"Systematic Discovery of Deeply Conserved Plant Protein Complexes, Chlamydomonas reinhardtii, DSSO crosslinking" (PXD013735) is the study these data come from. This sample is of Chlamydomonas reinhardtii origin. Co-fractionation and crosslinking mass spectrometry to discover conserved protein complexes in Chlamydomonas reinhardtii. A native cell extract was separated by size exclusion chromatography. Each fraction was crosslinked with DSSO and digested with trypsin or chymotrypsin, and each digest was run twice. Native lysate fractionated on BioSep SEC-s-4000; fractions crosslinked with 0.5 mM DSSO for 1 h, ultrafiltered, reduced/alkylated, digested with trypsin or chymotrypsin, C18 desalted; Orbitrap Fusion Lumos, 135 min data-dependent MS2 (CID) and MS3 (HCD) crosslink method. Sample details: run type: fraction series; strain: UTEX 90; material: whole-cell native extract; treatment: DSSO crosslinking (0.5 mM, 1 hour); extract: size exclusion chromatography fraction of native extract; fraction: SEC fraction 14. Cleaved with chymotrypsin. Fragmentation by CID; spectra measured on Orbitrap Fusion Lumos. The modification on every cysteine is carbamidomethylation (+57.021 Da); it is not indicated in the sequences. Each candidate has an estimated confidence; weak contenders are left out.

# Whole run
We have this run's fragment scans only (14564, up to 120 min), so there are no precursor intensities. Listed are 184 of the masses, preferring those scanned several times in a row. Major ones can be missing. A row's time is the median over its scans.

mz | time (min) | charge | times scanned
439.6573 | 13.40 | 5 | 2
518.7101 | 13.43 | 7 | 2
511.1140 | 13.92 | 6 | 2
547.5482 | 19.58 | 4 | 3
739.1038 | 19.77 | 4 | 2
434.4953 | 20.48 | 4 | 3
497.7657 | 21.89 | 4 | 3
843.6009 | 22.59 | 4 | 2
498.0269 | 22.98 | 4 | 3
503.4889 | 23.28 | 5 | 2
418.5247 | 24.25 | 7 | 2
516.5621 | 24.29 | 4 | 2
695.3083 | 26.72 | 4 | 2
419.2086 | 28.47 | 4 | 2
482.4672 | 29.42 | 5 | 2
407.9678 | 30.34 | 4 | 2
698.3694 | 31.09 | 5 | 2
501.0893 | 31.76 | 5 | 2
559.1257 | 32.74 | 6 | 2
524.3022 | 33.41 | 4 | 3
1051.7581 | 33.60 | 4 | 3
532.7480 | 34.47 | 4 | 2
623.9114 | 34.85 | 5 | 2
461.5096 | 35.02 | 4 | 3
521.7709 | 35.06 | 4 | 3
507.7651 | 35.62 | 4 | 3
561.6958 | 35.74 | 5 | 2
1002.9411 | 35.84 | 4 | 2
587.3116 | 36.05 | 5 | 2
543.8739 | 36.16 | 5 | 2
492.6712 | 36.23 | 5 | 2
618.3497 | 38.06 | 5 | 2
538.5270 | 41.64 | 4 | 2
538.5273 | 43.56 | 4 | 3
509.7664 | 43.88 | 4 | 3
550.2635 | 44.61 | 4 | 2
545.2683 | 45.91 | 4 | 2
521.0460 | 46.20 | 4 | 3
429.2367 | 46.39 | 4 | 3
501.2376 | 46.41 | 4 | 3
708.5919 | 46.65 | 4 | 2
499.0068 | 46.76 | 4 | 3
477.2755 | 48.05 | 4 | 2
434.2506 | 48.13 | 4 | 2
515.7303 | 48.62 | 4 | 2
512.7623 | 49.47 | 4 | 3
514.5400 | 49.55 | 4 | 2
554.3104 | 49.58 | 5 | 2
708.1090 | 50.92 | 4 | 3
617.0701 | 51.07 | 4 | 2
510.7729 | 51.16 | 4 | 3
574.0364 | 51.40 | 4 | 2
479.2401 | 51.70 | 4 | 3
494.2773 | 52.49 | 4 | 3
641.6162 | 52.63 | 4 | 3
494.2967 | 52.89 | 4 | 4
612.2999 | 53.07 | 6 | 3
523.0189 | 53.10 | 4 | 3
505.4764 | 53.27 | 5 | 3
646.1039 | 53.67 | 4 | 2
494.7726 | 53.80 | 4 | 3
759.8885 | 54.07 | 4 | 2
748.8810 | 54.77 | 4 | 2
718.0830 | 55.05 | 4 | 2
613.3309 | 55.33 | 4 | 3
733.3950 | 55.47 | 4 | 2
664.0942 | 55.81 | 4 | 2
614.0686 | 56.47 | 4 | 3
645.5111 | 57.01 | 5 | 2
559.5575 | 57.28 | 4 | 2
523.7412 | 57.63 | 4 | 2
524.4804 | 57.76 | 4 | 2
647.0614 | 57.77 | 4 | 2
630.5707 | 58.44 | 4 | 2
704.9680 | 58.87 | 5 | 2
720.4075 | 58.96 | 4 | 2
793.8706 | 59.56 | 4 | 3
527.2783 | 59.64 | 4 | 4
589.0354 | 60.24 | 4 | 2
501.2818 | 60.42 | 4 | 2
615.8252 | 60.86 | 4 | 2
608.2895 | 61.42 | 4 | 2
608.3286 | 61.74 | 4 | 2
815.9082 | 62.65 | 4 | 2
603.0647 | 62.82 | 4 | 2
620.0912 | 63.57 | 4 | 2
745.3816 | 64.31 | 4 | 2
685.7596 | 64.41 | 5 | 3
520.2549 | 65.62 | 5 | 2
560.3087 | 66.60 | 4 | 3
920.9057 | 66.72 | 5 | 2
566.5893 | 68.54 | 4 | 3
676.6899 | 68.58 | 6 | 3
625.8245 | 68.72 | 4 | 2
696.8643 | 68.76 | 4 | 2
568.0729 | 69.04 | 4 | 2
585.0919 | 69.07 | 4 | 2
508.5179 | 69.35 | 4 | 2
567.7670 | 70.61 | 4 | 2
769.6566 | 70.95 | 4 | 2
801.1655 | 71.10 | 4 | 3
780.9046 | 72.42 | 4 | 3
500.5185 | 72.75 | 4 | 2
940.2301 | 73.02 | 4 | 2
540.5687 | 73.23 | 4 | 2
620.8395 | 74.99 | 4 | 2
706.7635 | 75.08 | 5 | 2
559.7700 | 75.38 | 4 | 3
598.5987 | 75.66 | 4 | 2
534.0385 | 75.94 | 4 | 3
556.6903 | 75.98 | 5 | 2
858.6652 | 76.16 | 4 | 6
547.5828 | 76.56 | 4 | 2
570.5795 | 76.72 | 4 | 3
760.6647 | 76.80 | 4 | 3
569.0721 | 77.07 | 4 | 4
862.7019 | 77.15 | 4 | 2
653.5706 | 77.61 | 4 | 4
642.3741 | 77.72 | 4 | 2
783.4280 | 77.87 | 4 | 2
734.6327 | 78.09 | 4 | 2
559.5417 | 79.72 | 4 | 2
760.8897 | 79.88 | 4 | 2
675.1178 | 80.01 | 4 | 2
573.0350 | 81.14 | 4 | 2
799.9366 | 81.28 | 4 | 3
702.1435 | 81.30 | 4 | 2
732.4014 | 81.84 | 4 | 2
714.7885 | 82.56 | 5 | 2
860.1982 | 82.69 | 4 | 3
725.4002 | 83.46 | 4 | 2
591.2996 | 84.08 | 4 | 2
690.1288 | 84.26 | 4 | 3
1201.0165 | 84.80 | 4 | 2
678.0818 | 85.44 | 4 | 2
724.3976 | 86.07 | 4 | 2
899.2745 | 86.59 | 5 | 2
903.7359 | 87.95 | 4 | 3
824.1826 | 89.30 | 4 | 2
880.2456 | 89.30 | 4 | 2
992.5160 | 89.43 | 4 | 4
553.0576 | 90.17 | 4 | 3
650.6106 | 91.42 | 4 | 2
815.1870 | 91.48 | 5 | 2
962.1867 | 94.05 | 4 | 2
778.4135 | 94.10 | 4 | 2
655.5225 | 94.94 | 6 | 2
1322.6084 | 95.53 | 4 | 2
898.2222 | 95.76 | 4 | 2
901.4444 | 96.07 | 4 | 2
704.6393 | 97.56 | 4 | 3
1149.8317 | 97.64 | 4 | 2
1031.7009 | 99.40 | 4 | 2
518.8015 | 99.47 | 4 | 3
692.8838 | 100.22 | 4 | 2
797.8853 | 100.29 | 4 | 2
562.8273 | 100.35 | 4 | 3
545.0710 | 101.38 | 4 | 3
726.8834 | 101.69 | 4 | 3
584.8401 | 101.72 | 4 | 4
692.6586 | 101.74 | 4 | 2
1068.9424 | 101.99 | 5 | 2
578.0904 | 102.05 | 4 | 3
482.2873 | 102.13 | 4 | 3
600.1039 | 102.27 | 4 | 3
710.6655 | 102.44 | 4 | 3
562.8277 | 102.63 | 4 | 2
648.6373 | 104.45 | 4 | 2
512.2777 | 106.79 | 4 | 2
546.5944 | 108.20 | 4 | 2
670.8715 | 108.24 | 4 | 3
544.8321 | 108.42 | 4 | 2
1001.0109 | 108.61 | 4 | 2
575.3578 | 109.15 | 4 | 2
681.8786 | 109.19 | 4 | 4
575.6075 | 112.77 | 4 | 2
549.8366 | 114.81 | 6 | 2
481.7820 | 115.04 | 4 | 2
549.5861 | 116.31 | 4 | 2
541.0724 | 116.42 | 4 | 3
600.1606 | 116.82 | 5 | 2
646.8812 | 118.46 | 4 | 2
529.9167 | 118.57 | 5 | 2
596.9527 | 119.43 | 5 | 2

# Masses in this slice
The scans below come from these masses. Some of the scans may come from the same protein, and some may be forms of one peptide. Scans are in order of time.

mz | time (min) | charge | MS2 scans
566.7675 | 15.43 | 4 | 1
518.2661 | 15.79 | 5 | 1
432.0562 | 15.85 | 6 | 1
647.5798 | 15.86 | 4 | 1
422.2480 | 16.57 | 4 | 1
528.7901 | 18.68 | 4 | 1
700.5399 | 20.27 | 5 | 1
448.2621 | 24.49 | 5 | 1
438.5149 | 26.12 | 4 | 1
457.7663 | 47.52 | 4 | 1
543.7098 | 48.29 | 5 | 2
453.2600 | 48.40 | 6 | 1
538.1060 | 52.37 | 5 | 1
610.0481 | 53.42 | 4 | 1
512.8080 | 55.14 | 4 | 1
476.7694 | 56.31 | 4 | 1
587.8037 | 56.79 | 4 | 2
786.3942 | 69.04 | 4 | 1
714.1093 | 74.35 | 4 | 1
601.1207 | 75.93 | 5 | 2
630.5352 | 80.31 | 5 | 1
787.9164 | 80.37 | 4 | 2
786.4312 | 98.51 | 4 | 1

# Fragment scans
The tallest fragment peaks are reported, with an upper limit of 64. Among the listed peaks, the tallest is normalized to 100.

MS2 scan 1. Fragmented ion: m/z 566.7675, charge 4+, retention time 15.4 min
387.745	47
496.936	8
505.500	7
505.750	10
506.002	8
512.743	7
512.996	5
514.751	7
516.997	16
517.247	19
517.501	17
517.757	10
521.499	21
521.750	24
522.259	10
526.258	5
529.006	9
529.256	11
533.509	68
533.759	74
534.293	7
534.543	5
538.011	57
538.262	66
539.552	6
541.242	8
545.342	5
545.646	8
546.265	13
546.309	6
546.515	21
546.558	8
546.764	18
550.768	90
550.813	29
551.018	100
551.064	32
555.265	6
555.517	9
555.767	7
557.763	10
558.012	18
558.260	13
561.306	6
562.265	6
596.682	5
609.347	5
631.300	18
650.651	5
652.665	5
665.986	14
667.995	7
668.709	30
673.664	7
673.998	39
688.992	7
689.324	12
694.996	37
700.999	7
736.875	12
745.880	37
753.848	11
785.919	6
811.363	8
ID: DEKAAKDKERYQKEM[Oxidation]ESY
Certainty: probable, 90%
Also possible: none in contention
Protein: Uncharacterized protein (CHLRE_06g261450v5, A8HXE1)
Annotated peaks: {"505.750": "y16^4", "506.002": "y16^4 13C", "538.011": "y17^4", "538.262": "y17^4 13C", "541.242": "y12^3", "550.768": "precursor-CH4SO^4", "551.018": "precursor-CH4SO^4 13C", "562.265": "precursor-H2O^4", "631.300": "y15^3", "665.986": "b16^3", "673.998": "y16^3", "694.996": "b17^3", "753.848": "y11^2", "811.363": "y12^2"}

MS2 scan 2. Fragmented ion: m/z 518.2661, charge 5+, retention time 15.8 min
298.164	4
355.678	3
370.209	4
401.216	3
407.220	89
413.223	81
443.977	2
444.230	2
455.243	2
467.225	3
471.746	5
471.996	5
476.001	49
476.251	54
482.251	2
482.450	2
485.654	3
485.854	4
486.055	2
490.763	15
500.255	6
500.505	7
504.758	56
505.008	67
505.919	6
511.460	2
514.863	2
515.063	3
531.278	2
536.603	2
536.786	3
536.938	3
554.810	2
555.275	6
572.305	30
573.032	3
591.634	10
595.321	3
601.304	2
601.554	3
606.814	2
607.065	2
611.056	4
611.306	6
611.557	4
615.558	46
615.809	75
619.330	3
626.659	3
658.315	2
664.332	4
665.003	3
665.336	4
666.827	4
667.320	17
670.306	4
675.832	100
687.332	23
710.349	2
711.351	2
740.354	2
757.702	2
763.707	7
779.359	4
ID: KGLSADDKKEYDEKAAKDKERY
Certainty: secure, 99%
Also possible: none in contention
Protein: Uncharacterized protein (CHLRE_06g261450v5, A8HXE1)
Annotated peaks: {"298.164": "y4^2", "355.678": "y5^2", "370.209": "y9^3", "413.223": "y10^3", "455.243": "y7^2", "467.225": "y3", "482.251": "y8-NH3^2", "490.763": "y8^2", "505.919": "y12^3", "514.863": "precursor-NH3^5", "515.063": "precursor-NH3^5 13C", "536.603": "b14^3", "536.786": "b10^2", "536.938": "b14^3 13C", "554.810": "y9^2", "555.275": "b6-NH3", "572.305": "b6", "591.634": "y14^3", "595.321": "y4", "619.330": "y10^2", "626.659": "b17^3", "665.003": "b18^3", "665.336": "b18^3 13C", "666.827": "b12-H2O^2", "667.320": "b12-NH3^2", "670.306": "b7-NH3", "675.832": "b12^2", "687.332": "b7", "710.349": "y5", "740.354": "b13^2", "763.707": "y19^3"}

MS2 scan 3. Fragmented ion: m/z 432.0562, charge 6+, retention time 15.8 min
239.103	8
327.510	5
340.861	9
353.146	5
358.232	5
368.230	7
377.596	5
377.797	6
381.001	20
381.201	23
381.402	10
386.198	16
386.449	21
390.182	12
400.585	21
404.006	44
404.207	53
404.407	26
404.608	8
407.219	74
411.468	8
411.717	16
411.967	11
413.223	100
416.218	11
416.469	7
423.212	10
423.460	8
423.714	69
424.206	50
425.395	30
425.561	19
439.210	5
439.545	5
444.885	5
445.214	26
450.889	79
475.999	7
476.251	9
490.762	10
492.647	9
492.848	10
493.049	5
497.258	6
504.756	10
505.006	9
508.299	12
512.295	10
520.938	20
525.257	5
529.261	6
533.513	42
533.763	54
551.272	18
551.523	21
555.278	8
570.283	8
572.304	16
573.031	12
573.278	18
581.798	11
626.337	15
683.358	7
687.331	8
The same neutral mass as scan 2, in a different charge state and at about the same time. Shared peaks include scan 2's b6, b7, y8^2 and y10^3.
ID: KGLSADDKKEYDEKAAKDKERY
Certainty: uncertain, 60%
Also possible: none in contention
Protein: Uncharacterized protein (CHLRE_06g261450v5, A8HXE1), if the peptide is right
Annotated peaks: {"327.510": "y8^3", "368.230": "b4-H2O", "413.223": "y10^3", "450.889": "b12^3", "490.762": "y8^2", "555.278": "b6-NH3", "572.304": "b6", "687.331": "b7"}

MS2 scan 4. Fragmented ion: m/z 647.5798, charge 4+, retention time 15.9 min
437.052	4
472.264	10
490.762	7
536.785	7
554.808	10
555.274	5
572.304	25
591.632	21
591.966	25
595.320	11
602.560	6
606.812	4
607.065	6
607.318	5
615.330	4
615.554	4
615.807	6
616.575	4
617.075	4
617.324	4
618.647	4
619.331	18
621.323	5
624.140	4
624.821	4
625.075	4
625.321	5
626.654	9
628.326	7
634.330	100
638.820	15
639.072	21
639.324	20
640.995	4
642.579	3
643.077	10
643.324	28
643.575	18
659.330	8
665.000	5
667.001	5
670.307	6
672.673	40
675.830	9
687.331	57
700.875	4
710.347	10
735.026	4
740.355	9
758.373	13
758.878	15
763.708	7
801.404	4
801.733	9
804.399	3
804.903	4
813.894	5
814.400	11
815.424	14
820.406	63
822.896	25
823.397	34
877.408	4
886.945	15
Same neutral mass as scan 2, in a different charge state and at about the same time. Shared peaks include that scan's b18^3, y4, y5, y8^2, y9^2, y10^2, y14^3 and y19^3.
ID: KGLSADDKKEYDEKAAKDKERY
Certainty: secure, 99%
Also possible: none in contention
Protein: Uncharacterized protein (CHLRE_06g261450v5, A8HXE1)
Annotated peaks: {"472.264": "b9^2", "490.762": "y8^2", "536.785": "b10^2", "554.808": "y9^2", "555.274": "b6-NH3", "572.304": "b6", "591.632": "y14^3", "591.966": "y14^3 13C", "595.320": "y4", "615.554": "y21^4", "615.807": "y21^4 13C", "619.331": "y10^2", "626.654": "b17^3", "634.330": "y15^3", "643.077": "precursor-H2O^4", "643.324": "precursor-NH3^4", "643.575": "precursor-NH3^4 13C", "665.000": "b18^3", "670.307": "b7-NH3", "672.673": "y16^3", "675.830": "b12^2", "687.331": "b7", "710.347": "y5", "740.355": "b13^2", "758.373": "y12^2", "758.878": "y12^2 13C", "763.708": "y19^3", "801.404": "y20^3", "801.733": "y20^3 13C", "804.399": "b14^2", "804.903": "b14^2 13C", "813.894": "y13-H2O^2", "815.424": "b8", "820.406": "y21^3", "822.896": "y13^2", "823.397": "y13^2 13C", "886.945": "y14^2"}

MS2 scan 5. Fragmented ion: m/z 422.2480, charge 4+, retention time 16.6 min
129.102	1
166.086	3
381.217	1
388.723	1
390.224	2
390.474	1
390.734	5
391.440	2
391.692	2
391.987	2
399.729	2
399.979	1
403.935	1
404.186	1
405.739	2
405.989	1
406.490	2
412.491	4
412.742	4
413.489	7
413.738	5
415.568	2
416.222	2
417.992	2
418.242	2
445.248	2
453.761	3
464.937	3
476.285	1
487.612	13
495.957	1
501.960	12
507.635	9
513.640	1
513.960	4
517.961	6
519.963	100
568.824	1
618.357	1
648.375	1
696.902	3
ID: KPPQVAREGTKKTVF
Certainty: probable, 90%
Also possible: none in contention
Protein: Eukaryotic translation initiation factor 2 subunit beta (CHLRE_12g531550v5, A0A2K3D4U8)
Annotated peaks: {"166.086": "y1", "390.224": "y14^4", "390.474": "y14^4 13C", "390.734": "y7^2", "417.992": "precursor-NH3^4", "418.242": "precursor-NH3^4 13C", "445.248": "b8-NH3^2", "453.761": "b8^2", "476.285": "y4-H2O", "487.612": "y13^3", "507.635": "b14^3", "519.963": "y14^3", "568.824": "y10^2", "618.357": "y11^2"}

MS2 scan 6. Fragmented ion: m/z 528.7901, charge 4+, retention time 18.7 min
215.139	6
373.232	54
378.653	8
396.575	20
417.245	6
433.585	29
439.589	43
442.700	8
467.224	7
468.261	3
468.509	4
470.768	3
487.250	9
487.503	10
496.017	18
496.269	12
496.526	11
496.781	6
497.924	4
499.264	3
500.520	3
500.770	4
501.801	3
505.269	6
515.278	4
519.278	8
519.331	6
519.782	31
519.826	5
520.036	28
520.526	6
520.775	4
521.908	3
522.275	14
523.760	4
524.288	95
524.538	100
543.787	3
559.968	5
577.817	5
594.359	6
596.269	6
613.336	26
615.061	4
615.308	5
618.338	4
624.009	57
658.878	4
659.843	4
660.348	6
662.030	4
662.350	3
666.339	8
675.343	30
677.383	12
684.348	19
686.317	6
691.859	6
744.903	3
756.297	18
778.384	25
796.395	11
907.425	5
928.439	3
ID: ELPRGAGDEGKKESKIERL
Certainty: probable, 90%
Also possible: none in contention
Protein: DEK-C domain-containing protein (CHLRE_12g513150v5, A8JH97)
Annotated peaks: {"215.139": "a2", "373.232": "y6^2", "396.575": "y10^3", "417.245": "y3", "439.589": "y11^3", "468.261": "y17^4", "468.509": "y17^4 13C", "496.526": "y18^4", "496.781": "y18^4 13C", "501.801": "y8^2", "524.288": "precursor-H2O^4", "524.538": "precursor-NH3^4", "594.359": "y10^2", "624.009": "y17^3", "658.878": "y11^2", "675.343": "b13-H2O^2", "684.348": "b13^2", "744.903": "y13^2", "778.384": "b8-H2O", "796.395": "b8", "907.425": "b9-H2O"}

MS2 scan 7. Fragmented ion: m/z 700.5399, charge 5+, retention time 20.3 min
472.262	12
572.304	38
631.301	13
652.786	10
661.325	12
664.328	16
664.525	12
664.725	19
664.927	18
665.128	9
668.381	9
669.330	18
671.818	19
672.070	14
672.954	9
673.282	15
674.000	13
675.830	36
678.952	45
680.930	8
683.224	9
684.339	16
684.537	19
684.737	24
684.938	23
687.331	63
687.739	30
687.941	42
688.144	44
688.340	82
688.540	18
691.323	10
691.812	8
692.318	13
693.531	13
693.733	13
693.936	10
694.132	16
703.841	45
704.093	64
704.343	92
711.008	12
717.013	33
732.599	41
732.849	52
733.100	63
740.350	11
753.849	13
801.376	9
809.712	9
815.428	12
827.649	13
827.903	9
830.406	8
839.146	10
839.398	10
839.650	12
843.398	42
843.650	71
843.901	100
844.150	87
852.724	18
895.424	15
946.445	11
Relative to scan 1, this peptide measures about 1234.62 Da heavier. Shared peaks include scan 1's y11^2, y15^3 and y16^3.
ID: KGLSADDKKEYDEKAAKDKERYQKEM[Oxidation]ESY
Certainty: probable, 90%
Also possible: none in contention
Protein: Uncharacterized protein (CHLRE_06g261450v5, A8HXE1)
Annotated peaks: {"472.262": "b9^2", "572.304": "b6", "631.301": "y15^3", "674.000": "y16^3", "675.830": "b12^2", "687.331": "b7", "687.739": "precursor-CH4SO^5", "687.941": "precursor-CH4SO^5 13C", "688.144": "precursor-CH4SO^5 13C2", "688.340": "precursor-CH4SO^5 13C3", "717.013": "y17^3", "740.350": "b13^2", "753.849": "y11^2", "809.712": "y19^3", "815.428": "b8", "852.724": "y20^3", "895.424": "y21^3", "946.445": "y15^2"}

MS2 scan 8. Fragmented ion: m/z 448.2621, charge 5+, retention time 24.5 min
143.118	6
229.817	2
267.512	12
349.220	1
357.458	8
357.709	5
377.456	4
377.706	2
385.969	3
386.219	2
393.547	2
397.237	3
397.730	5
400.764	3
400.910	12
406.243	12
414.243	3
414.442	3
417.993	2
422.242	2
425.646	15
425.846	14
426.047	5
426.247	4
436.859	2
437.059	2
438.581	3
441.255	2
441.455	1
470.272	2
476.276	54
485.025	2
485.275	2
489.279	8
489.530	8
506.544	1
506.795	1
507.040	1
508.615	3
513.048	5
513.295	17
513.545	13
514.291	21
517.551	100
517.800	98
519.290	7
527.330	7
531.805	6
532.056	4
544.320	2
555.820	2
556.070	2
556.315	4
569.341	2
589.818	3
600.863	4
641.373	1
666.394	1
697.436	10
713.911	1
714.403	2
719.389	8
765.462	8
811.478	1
ID: GILREKNPELTGERRRTVL
Certainty: probable, 90%
Also possible: none in contention
Protein: Eukaryotic translation initiation factor 2 subunit beta (CHLRE_12g531550v5, A0A2K3D4U8)
Annotated peaks: {"143.118": "a2", "267.512": "y6^3", "349.220": "b6^2", "397.237": "b7-H2O^2", "397.730": "b7-NH3^2", "400.764": "y6^2", "400.910": "y10^3", "406.243": "b7^2", "414.243": "y17^5", "414.442": "y17^5 13C", "436.859": "y18^5", "437.059": "y18^5 13C", "476.276": "y12^3", "514.291": "y13^3", "519.290": "b9^2", "527.330": "int. LREK", "544.320": "y9^2", "569.341": "b5", "600.863": "y10^2", "697.436": "b6", "713.911": "y12^2", "719.389": "b13^2", "811.478": "b7"}

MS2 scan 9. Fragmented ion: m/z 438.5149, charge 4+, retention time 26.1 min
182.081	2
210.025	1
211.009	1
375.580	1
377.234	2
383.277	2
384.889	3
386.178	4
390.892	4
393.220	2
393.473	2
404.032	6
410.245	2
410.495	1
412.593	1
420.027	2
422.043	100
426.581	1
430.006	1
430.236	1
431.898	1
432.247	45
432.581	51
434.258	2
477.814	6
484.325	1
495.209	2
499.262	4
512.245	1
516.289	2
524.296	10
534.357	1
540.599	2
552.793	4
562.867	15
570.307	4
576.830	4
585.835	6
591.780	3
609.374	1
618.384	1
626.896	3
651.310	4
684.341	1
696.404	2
ID: RDNIQGITKPAIRRL
Certainty: probable, 90%
Also possible: none in contention
Protein: Histone H4 (H4-I, P50566)
Annotated peaks: {"375.580": "y10^3", "386.178": "b3", "434.258": "precursor-NH3^4", "477.814": "y8^2", "499.262": "b4", "534.357": "y9^2", "562.867": "y10^2", "618.384": "y11-NH3^2", "626.896": "y11^2", "684.341": "b6"}

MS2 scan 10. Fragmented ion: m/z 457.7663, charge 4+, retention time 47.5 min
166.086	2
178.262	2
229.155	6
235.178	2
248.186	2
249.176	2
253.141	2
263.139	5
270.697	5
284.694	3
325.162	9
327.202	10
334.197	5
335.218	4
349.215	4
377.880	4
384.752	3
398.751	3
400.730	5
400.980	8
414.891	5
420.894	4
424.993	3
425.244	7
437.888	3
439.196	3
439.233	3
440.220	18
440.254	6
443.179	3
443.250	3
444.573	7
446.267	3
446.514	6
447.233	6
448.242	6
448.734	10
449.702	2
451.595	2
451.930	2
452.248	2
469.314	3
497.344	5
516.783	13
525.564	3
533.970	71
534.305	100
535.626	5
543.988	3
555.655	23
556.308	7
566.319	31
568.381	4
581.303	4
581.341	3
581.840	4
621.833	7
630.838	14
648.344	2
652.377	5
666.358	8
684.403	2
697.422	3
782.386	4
ID: IKGVVAEVIHDPGRGAPL
Certainty: probable, 90%
Also possible: none in contention
Protein: Uncharacterized protein (CHLRE_12g535851v5, A0A2K3D552)
Annotated peaks: {"229.155": "y2", "249.176": "b5^2", "284.694": "b6^2", "327.202": "int. GVVA", "334.197": "y7^2", "349.215": "b7^2", "377.880": "y11^3", "398.751": "b8^2", "420.894": "y12^3", "444.573": "y13^3", "497.344": "b5", "516.783": "y10^2", "533.970": "b16^3", "534.305": "b16^3 13C", "566.319": "y11^2", "568.381": "b6", "621.833": "y12-H2O^2", "630.838": "y12^2", "666.358": "y13^2", "697.422": "b7"}

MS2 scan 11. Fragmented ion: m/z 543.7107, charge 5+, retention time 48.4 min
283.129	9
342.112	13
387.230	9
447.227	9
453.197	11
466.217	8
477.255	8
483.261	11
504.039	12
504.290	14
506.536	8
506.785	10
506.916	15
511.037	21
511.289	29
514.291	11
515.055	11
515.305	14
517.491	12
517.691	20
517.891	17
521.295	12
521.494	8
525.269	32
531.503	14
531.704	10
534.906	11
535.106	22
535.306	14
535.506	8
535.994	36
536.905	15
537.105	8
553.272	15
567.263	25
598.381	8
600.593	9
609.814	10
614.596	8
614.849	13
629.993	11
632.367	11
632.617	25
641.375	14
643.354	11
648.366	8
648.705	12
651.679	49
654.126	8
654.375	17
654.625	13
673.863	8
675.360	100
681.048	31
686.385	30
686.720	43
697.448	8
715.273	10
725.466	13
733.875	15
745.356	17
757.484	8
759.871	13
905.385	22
ID: ARRLSRSKAGTPADLLLSMLSNMLL
Certainty: outside chance, 30%
Also possible: TSKNVKNLEKVCADLIKGAKEKQL - outside chance, 30%
Annotated peaks (first sequence): {"632.367": "b12-H2O^2", "641.375": "b12^2"}

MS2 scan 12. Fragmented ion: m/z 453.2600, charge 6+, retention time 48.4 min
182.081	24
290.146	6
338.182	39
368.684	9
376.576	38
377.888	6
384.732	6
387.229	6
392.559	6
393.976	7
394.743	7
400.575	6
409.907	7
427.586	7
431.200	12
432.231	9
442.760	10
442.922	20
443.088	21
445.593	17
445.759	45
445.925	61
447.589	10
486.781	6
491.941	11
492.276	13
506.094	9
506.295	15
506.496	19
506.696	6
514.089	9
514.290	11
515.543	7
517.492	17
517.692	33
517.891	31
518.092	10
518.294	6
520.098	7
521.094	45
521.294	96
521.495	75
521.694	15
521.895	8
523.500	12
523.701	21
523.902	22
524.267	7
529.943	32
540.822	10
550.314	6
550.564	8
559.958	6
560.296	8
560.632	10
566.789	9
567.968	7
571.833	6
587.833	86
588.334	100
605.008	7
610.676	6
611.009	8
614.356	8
ID: TSKNVKNLEKVCADLIKGAKEKQL
Certainty: uncertain, 60%
Also possible: none in contention
Protein: Small ribosomal subunit protein uS10 domain-containing protein (CHLRE_16g660150v5, A0A2K3CTK0), if the peptide is right
Annotated peaks: {"376.576": "y10^3", "387.229": "y7^2", "442.760": "y8-NH3^2", "491.941": "y13^3", "492.276": "y13^3 13C", "529.943": "b14^3", "571.833": "b10^2", "610.676": "y16^3", "611.009": "y16^3 13C"}

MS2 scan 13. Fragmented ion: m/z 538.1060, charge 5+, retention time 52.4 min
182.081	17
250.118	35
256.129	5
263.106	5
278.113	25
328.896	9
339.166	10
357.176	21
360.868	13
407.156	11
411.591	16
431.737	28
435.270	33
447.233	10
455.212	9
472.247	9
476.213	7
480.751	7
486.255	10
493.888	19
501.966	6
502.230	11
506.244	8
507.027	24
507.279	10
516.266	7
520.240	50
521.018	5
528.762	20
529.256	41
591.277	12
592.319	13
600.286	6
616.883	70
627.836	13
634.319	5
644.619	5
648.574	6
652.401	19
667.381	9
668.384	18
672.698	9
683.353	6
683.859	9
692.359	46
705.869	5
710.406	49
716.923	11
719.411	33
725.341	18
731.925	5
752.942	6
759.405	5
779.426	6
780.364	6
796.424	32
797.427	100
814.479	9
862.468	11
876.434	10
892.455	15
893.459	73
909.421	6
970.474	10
ID: [Acetyl]-ATKAGVEKAGVEAEAPQVHRIRITL
Certainty: uncertain, 55%
Also possible: none in contention
Protein: Small ribosomal subunit protein uS10 domain-containing protein (CHLRE_16g660150v5, A0A2K3CTK0), if the peptide is right
Annotated peaks: {"357.176": "int. AGVE", "411.591": "y10^3", "435.270": "y11^3", "501.966": "y13^3", "592.319": "b12^2", "616.883": "y10^2", "627.836": "b13^2", "652.401": "y11^2", "683.353": "b14-H2O^2", "683.859": "b14-H2O^2 13C", "692.359": "b14^2", "716.923": "y12^2"}

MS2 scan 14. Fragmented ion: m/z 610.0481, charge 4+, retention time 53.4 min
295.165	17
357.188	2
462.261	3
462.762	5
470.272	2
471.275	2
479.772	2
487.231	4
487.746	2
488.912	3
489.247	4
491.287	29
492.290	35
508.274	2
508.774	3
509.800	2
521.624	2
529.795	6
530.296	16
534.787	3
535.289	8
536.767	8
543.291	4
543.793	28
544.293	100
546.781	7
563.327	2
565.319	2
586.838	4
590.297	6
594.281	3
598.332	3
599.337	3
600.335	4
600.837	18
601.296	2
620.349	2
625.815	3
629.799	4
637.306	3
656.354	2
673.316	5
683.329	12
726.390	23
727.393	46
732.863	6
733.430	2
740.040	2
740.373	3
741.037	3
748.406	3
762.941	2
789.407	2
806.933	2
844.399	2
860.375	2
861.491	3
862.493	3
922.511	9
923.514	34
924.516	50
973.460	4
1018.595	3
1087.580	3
ID: DTDVDRSAIVDASGREINSNRF
Certainty: probable, 90%
Also possible: none in contention
Protein: phosphoglucomutase (alpha-D-glucose-1,6-bisphosphate-dependent) (CHLRE_03g144707v5, A0A2K3DV69)
Annotated peaks: {"487.231": "b9^2", "488.912": "y13^3", "489.247": "y13^3 13C", "536.767": "b10^2", "546.781": "y9^2", "590.297": "y10^2", "594.281": "b11^2", "625.815": "y11^2", "629.799": "b12^2", "637.306": "y5", "673.316": "b13^2", "683.329": "y12^2", "732.863": "y13^2", "741.037": "y20^3", "789.407": "y14^2", "844.399": "b16^2", "860.375": "b8", "973.460": "b9"}

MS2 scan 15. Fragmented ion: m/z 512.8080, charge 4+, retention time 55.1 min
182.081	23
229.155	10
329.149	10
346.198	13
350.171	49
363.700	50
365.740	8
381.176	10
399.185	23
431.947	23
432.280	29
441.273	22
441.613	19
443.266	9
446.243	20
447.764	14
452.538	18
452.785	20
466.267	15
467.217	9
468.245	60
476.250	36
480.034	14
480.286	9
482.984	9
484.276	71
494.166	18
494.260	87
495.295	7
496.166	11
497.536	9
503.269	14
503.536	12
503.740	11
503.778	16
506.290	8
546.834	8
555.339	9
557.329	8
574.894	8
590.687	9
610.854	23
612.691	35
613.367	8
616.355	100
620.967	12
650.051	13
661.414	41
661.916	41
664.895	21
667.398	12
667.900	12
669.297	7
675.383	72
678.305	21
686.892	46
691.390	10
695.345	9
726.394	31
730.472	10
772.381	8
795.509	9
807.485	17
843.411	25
ID: VIKPGKGTKLGEIPNVHFL selected as M+1
Certainty: outside chance, 30%
Also possible: none in contention
Protein: DEK-C domain-containing protein (CHLRE_12g513150v5, A8JH97), if the peptide is right
Annotated peaks: {"363.700": "y6^2", "476.250": "y8-NH3^2", "650.051": "y18^3", "661.414": "b13^2", "661.916": "b13^2 13C", "675.383": "y12-H2O^2", "726.394": "y6", "807.485": "b16-H2O^2"}

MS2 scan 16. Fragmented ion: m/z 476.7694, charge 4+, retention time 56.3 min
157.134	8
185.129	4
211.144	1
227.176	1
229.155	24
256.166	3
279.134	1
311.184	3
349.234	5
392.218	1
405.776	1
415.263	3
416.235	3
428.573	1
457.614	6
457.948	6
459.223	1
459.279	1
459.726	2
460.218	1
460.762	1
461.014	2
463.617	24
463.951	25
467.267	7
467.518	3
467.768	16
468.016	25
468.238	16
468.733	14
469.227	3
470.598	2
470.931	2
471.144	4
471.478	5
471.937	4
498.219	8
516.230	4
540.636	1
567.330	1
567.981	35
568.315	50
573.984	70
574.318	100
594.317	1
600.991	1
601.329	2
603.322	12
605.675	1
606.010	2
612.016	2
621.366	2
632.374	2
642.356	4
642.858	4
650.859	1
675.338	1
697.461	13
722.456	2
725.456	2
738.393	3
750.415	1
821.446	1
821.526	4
ID: none found

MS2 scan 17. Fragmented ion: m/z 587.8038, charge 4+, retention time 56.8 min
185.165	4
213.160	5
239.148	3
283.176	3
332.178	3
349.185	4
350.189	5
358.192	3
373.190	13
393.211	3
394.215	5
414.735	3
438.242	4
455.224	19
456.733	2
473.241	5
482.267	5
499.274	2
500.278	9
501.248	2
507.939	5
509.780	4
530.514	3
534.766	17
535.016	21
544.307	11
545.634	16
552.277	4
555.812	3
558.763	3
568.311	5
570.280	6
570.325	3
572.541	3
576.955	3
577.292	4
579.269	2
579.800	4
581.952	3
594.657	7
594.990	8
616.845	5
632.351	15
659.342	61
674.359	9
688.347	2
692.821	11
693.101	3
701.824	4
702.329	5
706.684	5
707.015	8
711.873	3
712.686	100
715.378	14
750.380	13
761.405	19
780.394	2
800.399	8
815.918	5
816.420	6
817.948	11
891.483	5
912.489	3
ID: VLCPGCKSVDTLLDKDSATRL
Certainty: probable, 90%
Also possible: none in contention
Protein: Eukaryotic translation initiation factor 2 subunit beta (CHLRE_12g531550v5, A0A2K3D4U8)
Annotated peaks: {"185.165": "a2", "213.160": "b2", "373.190": "b3", "501.248": "b9^2", "509.780": "y9^2", "534.766": "y19^4", "535.016": "y19^4 13C", "558.763": "b10^2", "616.845": "y11^2", "659.342": "y18^3", "674.359": "y12^2", "712.686": "y19^3", "715.378": "y13-NH3^2", "750.380": "y20^3"}

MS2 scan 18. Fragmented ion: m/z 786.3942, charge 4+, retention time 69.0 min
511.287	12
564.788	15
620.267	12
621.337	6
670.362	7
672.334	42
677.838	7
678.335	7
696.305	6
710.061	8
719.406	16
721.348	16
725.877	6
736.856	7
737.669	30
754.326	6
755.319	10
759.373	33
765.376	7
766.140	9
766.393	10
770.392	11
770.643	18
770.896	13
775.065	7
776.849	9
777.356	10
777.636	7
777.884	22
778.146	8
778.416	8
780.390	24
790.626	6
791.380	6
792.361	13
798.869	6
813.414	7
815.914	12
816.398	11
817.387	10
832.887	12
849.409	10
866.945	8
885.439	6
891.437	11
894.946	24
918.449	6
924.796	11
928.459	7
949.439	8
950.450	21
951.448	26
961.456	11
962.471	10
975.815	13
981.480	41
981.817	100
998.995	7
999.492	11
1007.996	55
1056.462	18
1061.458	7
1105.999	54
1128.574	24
ID: SIGNVKPLGDM[Oxidation]PEGTIVCNVEEKAGDRGAL
Certainty: probable, 90%
Also possible: none in contention
Protein: Uncharacterized protein (CHLRE_12g535851v5, A0A2K3D552)
Annotated peaks: {"564.788": "b11^2", "672.334": "y19^3", "677.838": "b13^2", "678.335": "b13^2 13C", "721.348": "y20^3", "759.373": "y14^2", "770.392": "precursor-CH4SO^4", "770.643": "precursor-CH4SO^4 13C", "770.896": "precursor-CH4SO^4 13C2", "813.414": "b16^2", "815.914": "y15^2", "816.398": "y23^3", "891.437": "y25^3", "894.946": "y17^2", "962.471": "y27^3", "981.480": "y28^3", "981.817": "y28^3 13C", "998.995": "y19-H2O^2", "999.492": "y19-NH3^2", "1007.996": "y19^2", "1128.574": "b11"}

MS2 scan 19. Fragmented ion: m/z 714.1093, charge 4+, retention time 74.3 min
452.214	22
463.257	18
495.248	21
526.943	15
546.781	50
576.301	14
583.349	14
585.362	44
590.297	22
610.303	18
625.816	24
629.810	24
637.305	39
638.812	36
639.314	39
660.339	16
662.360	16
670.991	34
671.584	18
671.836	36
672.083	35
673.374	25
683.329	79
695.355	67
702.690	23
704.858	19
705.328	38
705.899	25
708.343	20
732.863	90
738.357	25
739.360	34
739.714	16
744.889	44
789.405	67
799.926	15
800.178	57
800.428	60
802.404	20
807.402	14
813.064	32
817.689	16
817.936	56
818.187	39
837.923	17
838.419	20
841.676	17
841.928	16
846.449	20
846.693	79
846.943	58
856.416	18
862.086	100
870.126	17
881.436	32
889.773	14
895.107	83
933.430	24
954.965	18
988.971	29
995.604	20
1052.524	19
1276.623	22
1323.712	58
Relative to scan 14, the neutral mass is about 416.24 Da heavier. Shared peaks include scan 14's y5, y9^2, y10^2, y11^2, y12^2, y13^2 and y14^2. Moved by the same mass, divided by the ion's charge: scan 14's b8 to 1276.623 (b12 here), b9^2 to 695.355 (b13^2 here), b10^2 to 744.889 (b14^2 here), b11^2 to 802.404 (b15^2 here), b12^2 to 837.923 (b16^2 here).
ID: GIVFDTDVDRSAIVDASGREINSNRF
Certainty: probable, 90%
Also possible: none in contention
Protein: phosphoglucomutase (alpha-D-glucose-1,6-bisphosphate-dependent) (CHLRE_03g144707v5, A0A2K3DV69)
Annotated peaks: {"546.781": "y9^2", "590.297": "y10^2", "625.816": "y11^2", "629.810": "b12-H2O^2", "637.305": "y5", "638.812": "b12^2", "639.314": "b12^2 13C", "671.584": "y24^4", "671.836": "y24^4 13C", "672.083": "y24^4 13C2", "683.329": "y12^2", "695.355": "b13^2", "702.690": "y19^3", "732.863": "y13^2", "739.714": "b21^3", "744.889": "b14^2", "789.405": "y14^2", "802.404": "b15^2", "813.064": "y22^3", "837.923": "b16^2", "838.419": "b16^2 13C", "862.086": "y23^3", "881.436": "b17^2", "895.107": "y24^3", "1052.524": "b20^2", "1276.623": "b12"}

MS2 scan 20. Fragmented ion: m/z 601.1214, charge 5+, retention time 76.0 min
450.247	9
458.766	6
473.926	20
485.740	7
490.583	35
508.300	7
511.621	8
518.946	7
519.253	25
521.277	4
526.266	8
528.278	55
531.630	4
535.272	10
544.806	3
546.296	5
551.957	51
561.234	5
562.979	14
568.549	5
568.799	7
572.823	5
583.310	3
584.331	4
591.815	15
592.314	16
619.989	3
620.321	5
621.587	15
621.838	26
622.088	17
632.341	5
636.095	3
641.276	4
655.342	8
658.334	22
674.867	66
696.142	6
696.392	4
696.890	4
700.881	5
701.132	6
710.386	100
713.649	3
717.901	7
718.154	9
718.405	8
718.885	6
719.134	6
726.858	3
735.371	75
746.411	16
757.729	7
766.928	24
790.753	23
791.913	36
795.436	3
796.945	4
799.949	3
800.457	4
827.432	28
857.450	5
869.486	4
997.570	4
ID: SNAIRESVKSENPGIAFGEVGKVIGEKW
Certainty: probable, 90%
Also possible: none in contention
Protein: Uncharacterized protein (CHLRE_06g261450v5, A8HXE1)
Annotated peaks: {"450.247": "y12^3", "458.766": "y8^2", "473.926": "y13^3", "490.583": "b14^3", "508.300": "y9^2", "511.621": "y14^3", "519.253": "y4", "528.278": "b15^3", "551.957": "b16^3", "562.979": "y16^3", "572.823": "y10^2", "619.989": "b18^3", "620.321": "b18^3 13C", "632.341": "y5", "658.334": "b12^2", "674.867": "y12^2", "710.386": "y13^2", "726.858": "b14-NH3^2", "735.371": "b14^2", "757.729": "b22^3", "766.928": "y14^2", "790.753": "b23^3", "791.913": "b15^2", "795.436": "y15^2", "827.432": "b16^2", "857.450": "b8"}

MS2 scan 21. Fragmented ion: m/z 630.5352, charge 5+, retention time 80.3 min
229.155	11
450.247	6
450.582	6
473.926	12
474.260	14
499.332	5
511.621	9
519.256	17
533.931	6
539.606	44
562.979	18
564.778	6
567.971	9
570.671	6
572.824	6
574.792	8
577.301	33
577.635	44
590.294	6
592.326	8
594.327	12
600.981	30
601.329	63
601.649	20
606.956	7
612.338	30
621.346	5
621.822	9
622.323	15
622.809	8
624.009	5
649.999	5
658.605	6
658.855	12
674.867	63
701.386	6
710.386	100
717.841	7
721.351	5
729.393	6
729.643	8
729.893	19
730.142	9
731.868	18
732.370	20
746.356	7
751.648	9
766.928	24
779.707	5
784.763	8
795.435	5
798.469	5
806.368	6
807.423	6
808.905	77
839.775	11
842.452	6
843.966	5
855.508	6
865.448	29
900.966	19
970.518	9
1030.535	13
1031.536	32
Compared with scan 20, this peptide measures about 147.07 Da heavier. Recurring here: scan 20's y12^2, y12^3, y13^2, y13^3, y14^2, y14^3, y15^2 and y16^3. Shifted by that mass, divided by the ion's charge: that scan's b12^2 to 731.868 (b13^2 here), b14^2 to 808.905 (b15^2 here), b14^3 to 539.606 (b15^3 here), b15^2 to 865.448 (b16^2 here), b15^3 to 577.301 (b16^3 here).
ID: FSNAIRESVKSENPGIAFGEVGKVIGEKW
Certainty: probable, 90%
Also possible: none in contention
Protein: Uncharacterized protein (CHLRE_06g261450v5, A8HXE1)
Annotated peaks: {"450.247": "y12^3", "450.582": "y12^3 13C", "473.926": "y13^3", "474.260": "y13^3 13C", "511.621": "y14^3", "519.256": "y4", "539.606": "b15^3", "562.979": "y16^3", "572.824": "y10^2", "577.301": "b16^3", "577.635": "b16^3 13C", "592.326": "y11-H2O^2", "600.981": "b17^3", "601.329": "y11^2", "649.999": "b18^3", "674.867": "y12^2", "701.386": "y13-H2O^2", "710.386": "y13^2", "731.868": "b13^2", "732.370": "b13^2 13C", "766.928": "y14^2", "795.435": "y15^2", "808.905": "b15^2", "839.775": "b24^3", "843.966": "y16^2", "865.448": "b16^2", "900.966": "b17^2"}

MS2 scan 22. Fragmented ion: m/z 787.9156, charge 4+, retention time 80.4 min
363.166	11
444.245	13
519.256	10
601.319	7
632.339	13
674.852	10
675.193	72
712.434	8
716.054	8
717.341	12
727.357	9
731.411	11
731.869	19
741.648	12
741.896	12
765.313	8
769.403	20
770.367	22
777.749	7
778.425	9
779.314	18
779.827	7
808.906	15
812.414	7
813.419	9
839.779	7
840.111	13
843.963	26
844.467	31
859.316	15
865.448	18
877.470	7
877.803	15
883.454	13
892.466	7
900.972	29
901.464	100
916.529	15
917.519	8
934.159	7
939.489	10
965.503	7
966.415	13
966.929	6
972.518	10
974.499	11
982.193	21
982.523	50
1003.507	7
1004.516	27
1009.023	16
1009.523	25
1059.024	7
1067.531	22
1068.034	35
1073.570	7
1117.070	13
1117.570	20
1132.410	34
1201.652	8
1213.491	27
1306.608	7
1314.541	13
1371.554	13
The same neutral mass as scan 21, in a different charge state and at about the same time. Recurring here: scan 21's b13^2, b15^2, b16^2, b17^2, b24^3, y4 and y16^2.
ID: FSNAIRESVKSENPGIAFGEVGKVIGEKW
Certainty: secure, 99%
Also possible: none in contention
Protein: Uncharacterized protein (CHLRE_06g261450v5, A8HXE1)
Annotated peaks: {"444.245": "int. ESVK", "519.256": "y4", "601.319": "b11-H2O^2", "632.339": "y5", "674.852": "b12^2", "731.411": "y6", "731.869": "b13^2", "777.749": "y22^3", "808.906": "b15^2", "839.779": "b24^3", "840.111": "b24^3 13C", "843.963": "y16^2", "844.467": "y16^2 13C", "865.448": "b16^2", "877.470": "b25^3", "877.803": "b25^3 13C", "900.972": "b17^2", "916.529": "y8", "939.489": "b27^3", "965.503": "y18^2", "974.499": "b18^2", "982.193": "b28^3", "982.523": "b28^3 13C", "1004.516": "b9", "1009.023": "y19^2", "1009.523": "y19^2 13C", "1059.024": "b20-NH3^2", "1067.531": "b20^2", "1068.034": "b20^2 13C", "1117.070": "b21^2", "1117.570": "b21^2 13C", "1201.652": "y11"}

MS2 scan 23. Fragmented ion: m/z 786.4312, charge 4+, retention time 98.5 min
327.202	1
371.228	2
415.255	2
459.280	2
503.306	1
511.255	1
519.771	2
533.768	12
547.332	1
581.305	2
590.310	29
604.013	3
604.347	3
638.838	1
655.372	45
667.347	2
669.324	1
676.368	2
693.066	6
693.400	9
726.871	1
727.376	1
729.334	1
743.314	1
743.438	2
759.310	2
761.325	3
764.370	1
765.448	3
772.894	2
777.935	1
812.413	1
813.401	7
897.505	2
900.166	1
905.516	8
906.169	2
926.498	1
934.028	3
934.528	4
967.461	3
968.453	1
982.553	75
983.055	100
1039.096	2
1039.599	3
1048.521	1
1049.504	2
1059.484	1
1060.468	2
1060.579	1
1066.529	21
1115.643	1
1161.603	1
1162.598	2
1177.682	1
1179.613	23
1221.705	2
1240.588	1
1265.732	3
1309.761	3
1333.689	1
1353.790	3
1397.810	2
ID: SNGGLGGPAAGAGVLPGPPSGPITGAALGELVRKF
Certainty: uncertain, 60%
Also possible: none in contention
Protein: phosphoglucomutase (alpha-D-glucose-1,6-bisphosphate-dependent) (CHLRE_03g144707v5, A0A2K3DV69), if the peptide is right
Annotated peaks: {"604.013": "y18^3", "604.347": "y18^3 13C", "655.372": "y20^3", "693.066": "y21^3", "693.400": "y21^3 13C", "764.370": "b10-H2O", "905.516": "y18^2", "934.028": "y19^2", "934.528": "y19^2 13C", "967.461": "b13", "982.553": "y20^2", "983.055": "y20^2 13C", "1039.096": "y21^2", "1039.599": "y21^2 13C", "1048.521": "b14-H2O", "1049.504": "b14-NH3", "1066.529": "b14", "1161.603": "b15-H2O", "1179.613": "b15", "1333.689": "b17"}

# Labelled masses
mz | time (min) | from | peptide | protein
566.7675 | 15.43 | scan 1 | DEKAAKDKERYQKEM[Oxidation]ESY | Uncharacterized protein (A8HXE1)
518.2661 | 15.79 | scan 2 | KGLSADDKKEYDEKAAKDKERY | Uncharacterized protein (A8HXE1)
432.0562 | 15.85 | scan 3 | KGLSADDKKEYDEKAAKDKERY (uncertain) | Uncharacterized protein (A8HXE1), if the peptide is right
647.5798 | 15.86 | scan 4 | KGLSADDKKEYDEKAAKDKERY | Uncharacterized protein (A8HXE1)
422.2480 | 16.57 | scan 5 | KPPQVAREGTKKTVF | Eukaryotic translation initiation factor 2 subunit beta (A0A2K3D4U8)
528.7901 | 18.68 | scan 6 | ELPRGAGDEGKKESKIERL | DEK-C domain-containing protein (A8JH97)
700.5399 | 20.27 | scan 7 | KGLSADDKKEYDEKAAKDKERYQKEM[Oxidation]ESY | Uncharacterized protein (A8HXE1)
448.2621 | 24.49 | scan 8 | GILREKNPELTGERRRTVL | Eukaryotic translation initiation factor 2 subunit beta (A0A2K3D4U8)
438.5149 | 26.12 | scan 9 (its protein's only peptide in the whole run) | RDNIQGITKPAIRRL | H4-I (rests on one peptide)
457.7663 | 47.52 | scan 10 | IKGVVAEVIHDPGRGAPL | Uncharacterized protein (A0A2K3D552)
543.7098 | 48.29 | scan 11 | ARRLSRSKAGTPADLLLSMLSNMLL (only a guess) | -
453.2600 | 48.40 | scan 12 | TSKNVKNLEKVCADLIKGAKEKQL (uncertain) | Small ribosomal subunit protein uS10 domain-containing protein (A0A2K3CTK0), if the peptide is right
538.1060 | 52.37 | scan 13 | [Acetyl]-ATKAGVEKAGVEAEAPQVHRIRITL (uncertain) | Small ribosomal subunit protein uS10 domain-containing protein (A0A2K3CTK0), if the peptide is right
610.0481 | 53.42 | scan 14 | DTDVDRSAIVDASGREINSNRF | phosphoglucomutase (alpha-D-glucose-1,6-bisphosphate-dependent) (A0A2K3DV69)
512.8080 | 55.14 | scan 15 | VIKPGKGTKLGEIPNVHFL selected as M+1 (only a guess) | DEK-C domain-containing protein (A8JH97), if the peptide is right
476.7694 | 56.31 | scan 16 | unlabelled | -
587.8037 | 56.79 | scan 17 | VLCPGCKSVDTLLDKDSATRL | Eukaryotic translation initiation factor 2 subunit beta (A0A2K3D4U8)
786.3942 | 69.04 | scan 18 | SIGNVKPLGDM[Oxidation]PEGTIVCNVEEKAGDRGAL | Uncharacterized protein (A0A2K3D552)
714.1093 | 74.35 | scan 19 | GIVFDTDVDRSAIVDASGREINSNRF | phosphoglucomutase (alpha-D-glucose-1,6-bisphosphate-dependent) (A0A2K3DV69)
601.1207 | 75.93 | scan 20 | SNAIRESVKSENPGIAFGEVGKVIGEKW | Uncharacterized protein (A8HXE1)
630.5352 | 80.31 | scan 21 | FSNAIRESVKSENPGIAFGEVGKVIGEKW | Uncharacterized protein (A8HXE1)
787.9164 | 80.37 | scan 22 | FSNAIRESVKSENPGIAFGEVGKVIGEKW | Uncharacterized protein (A8HXE1)
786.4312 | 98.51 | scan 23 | SNGGLGGPAAGAGVLPGPPSGPITGAALGELVRKF (uncertain) | phosphoglucomutase (alpha-D-glucose-1,6-bisphosphate-dependent) (A0A2K3DV69), if the peptide is right

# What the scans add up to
- Scans 1, 2, 4, 7, 20, 21 and 22: 5 peptides of Uncharacterized protein (CHLRE_06g261450v5, A8HXE1). These scans cover residues 71-128 of its 179 residues. Scan 3 may belong here too.
- Scans 5, 8 and 17: 3 peptides of Eukaryotic translation initiation factor 2 subunit beta (CHLRE_12g531550v5, A0A2K3D4U8). These scans cover residues 130-163 and 223-243 of its 276 residues.
- Scans 10 and 18: 2 peptides of Uncharacterized protein (CHLRE_12g535851v5, A0A2K3D552). These scans cover residues 69-86 and 125-154 of its 287 residues.
- Scans 14 and 19: 2 peptides of phosphoglucomutase (alpha-D-glucose-1,6-bisphosphate-dependent) (CHLRE_03g144707v5, A0A2K3DV69). These scans cover residues 447-472 of its 745 residues. Scan 23 may belong here too.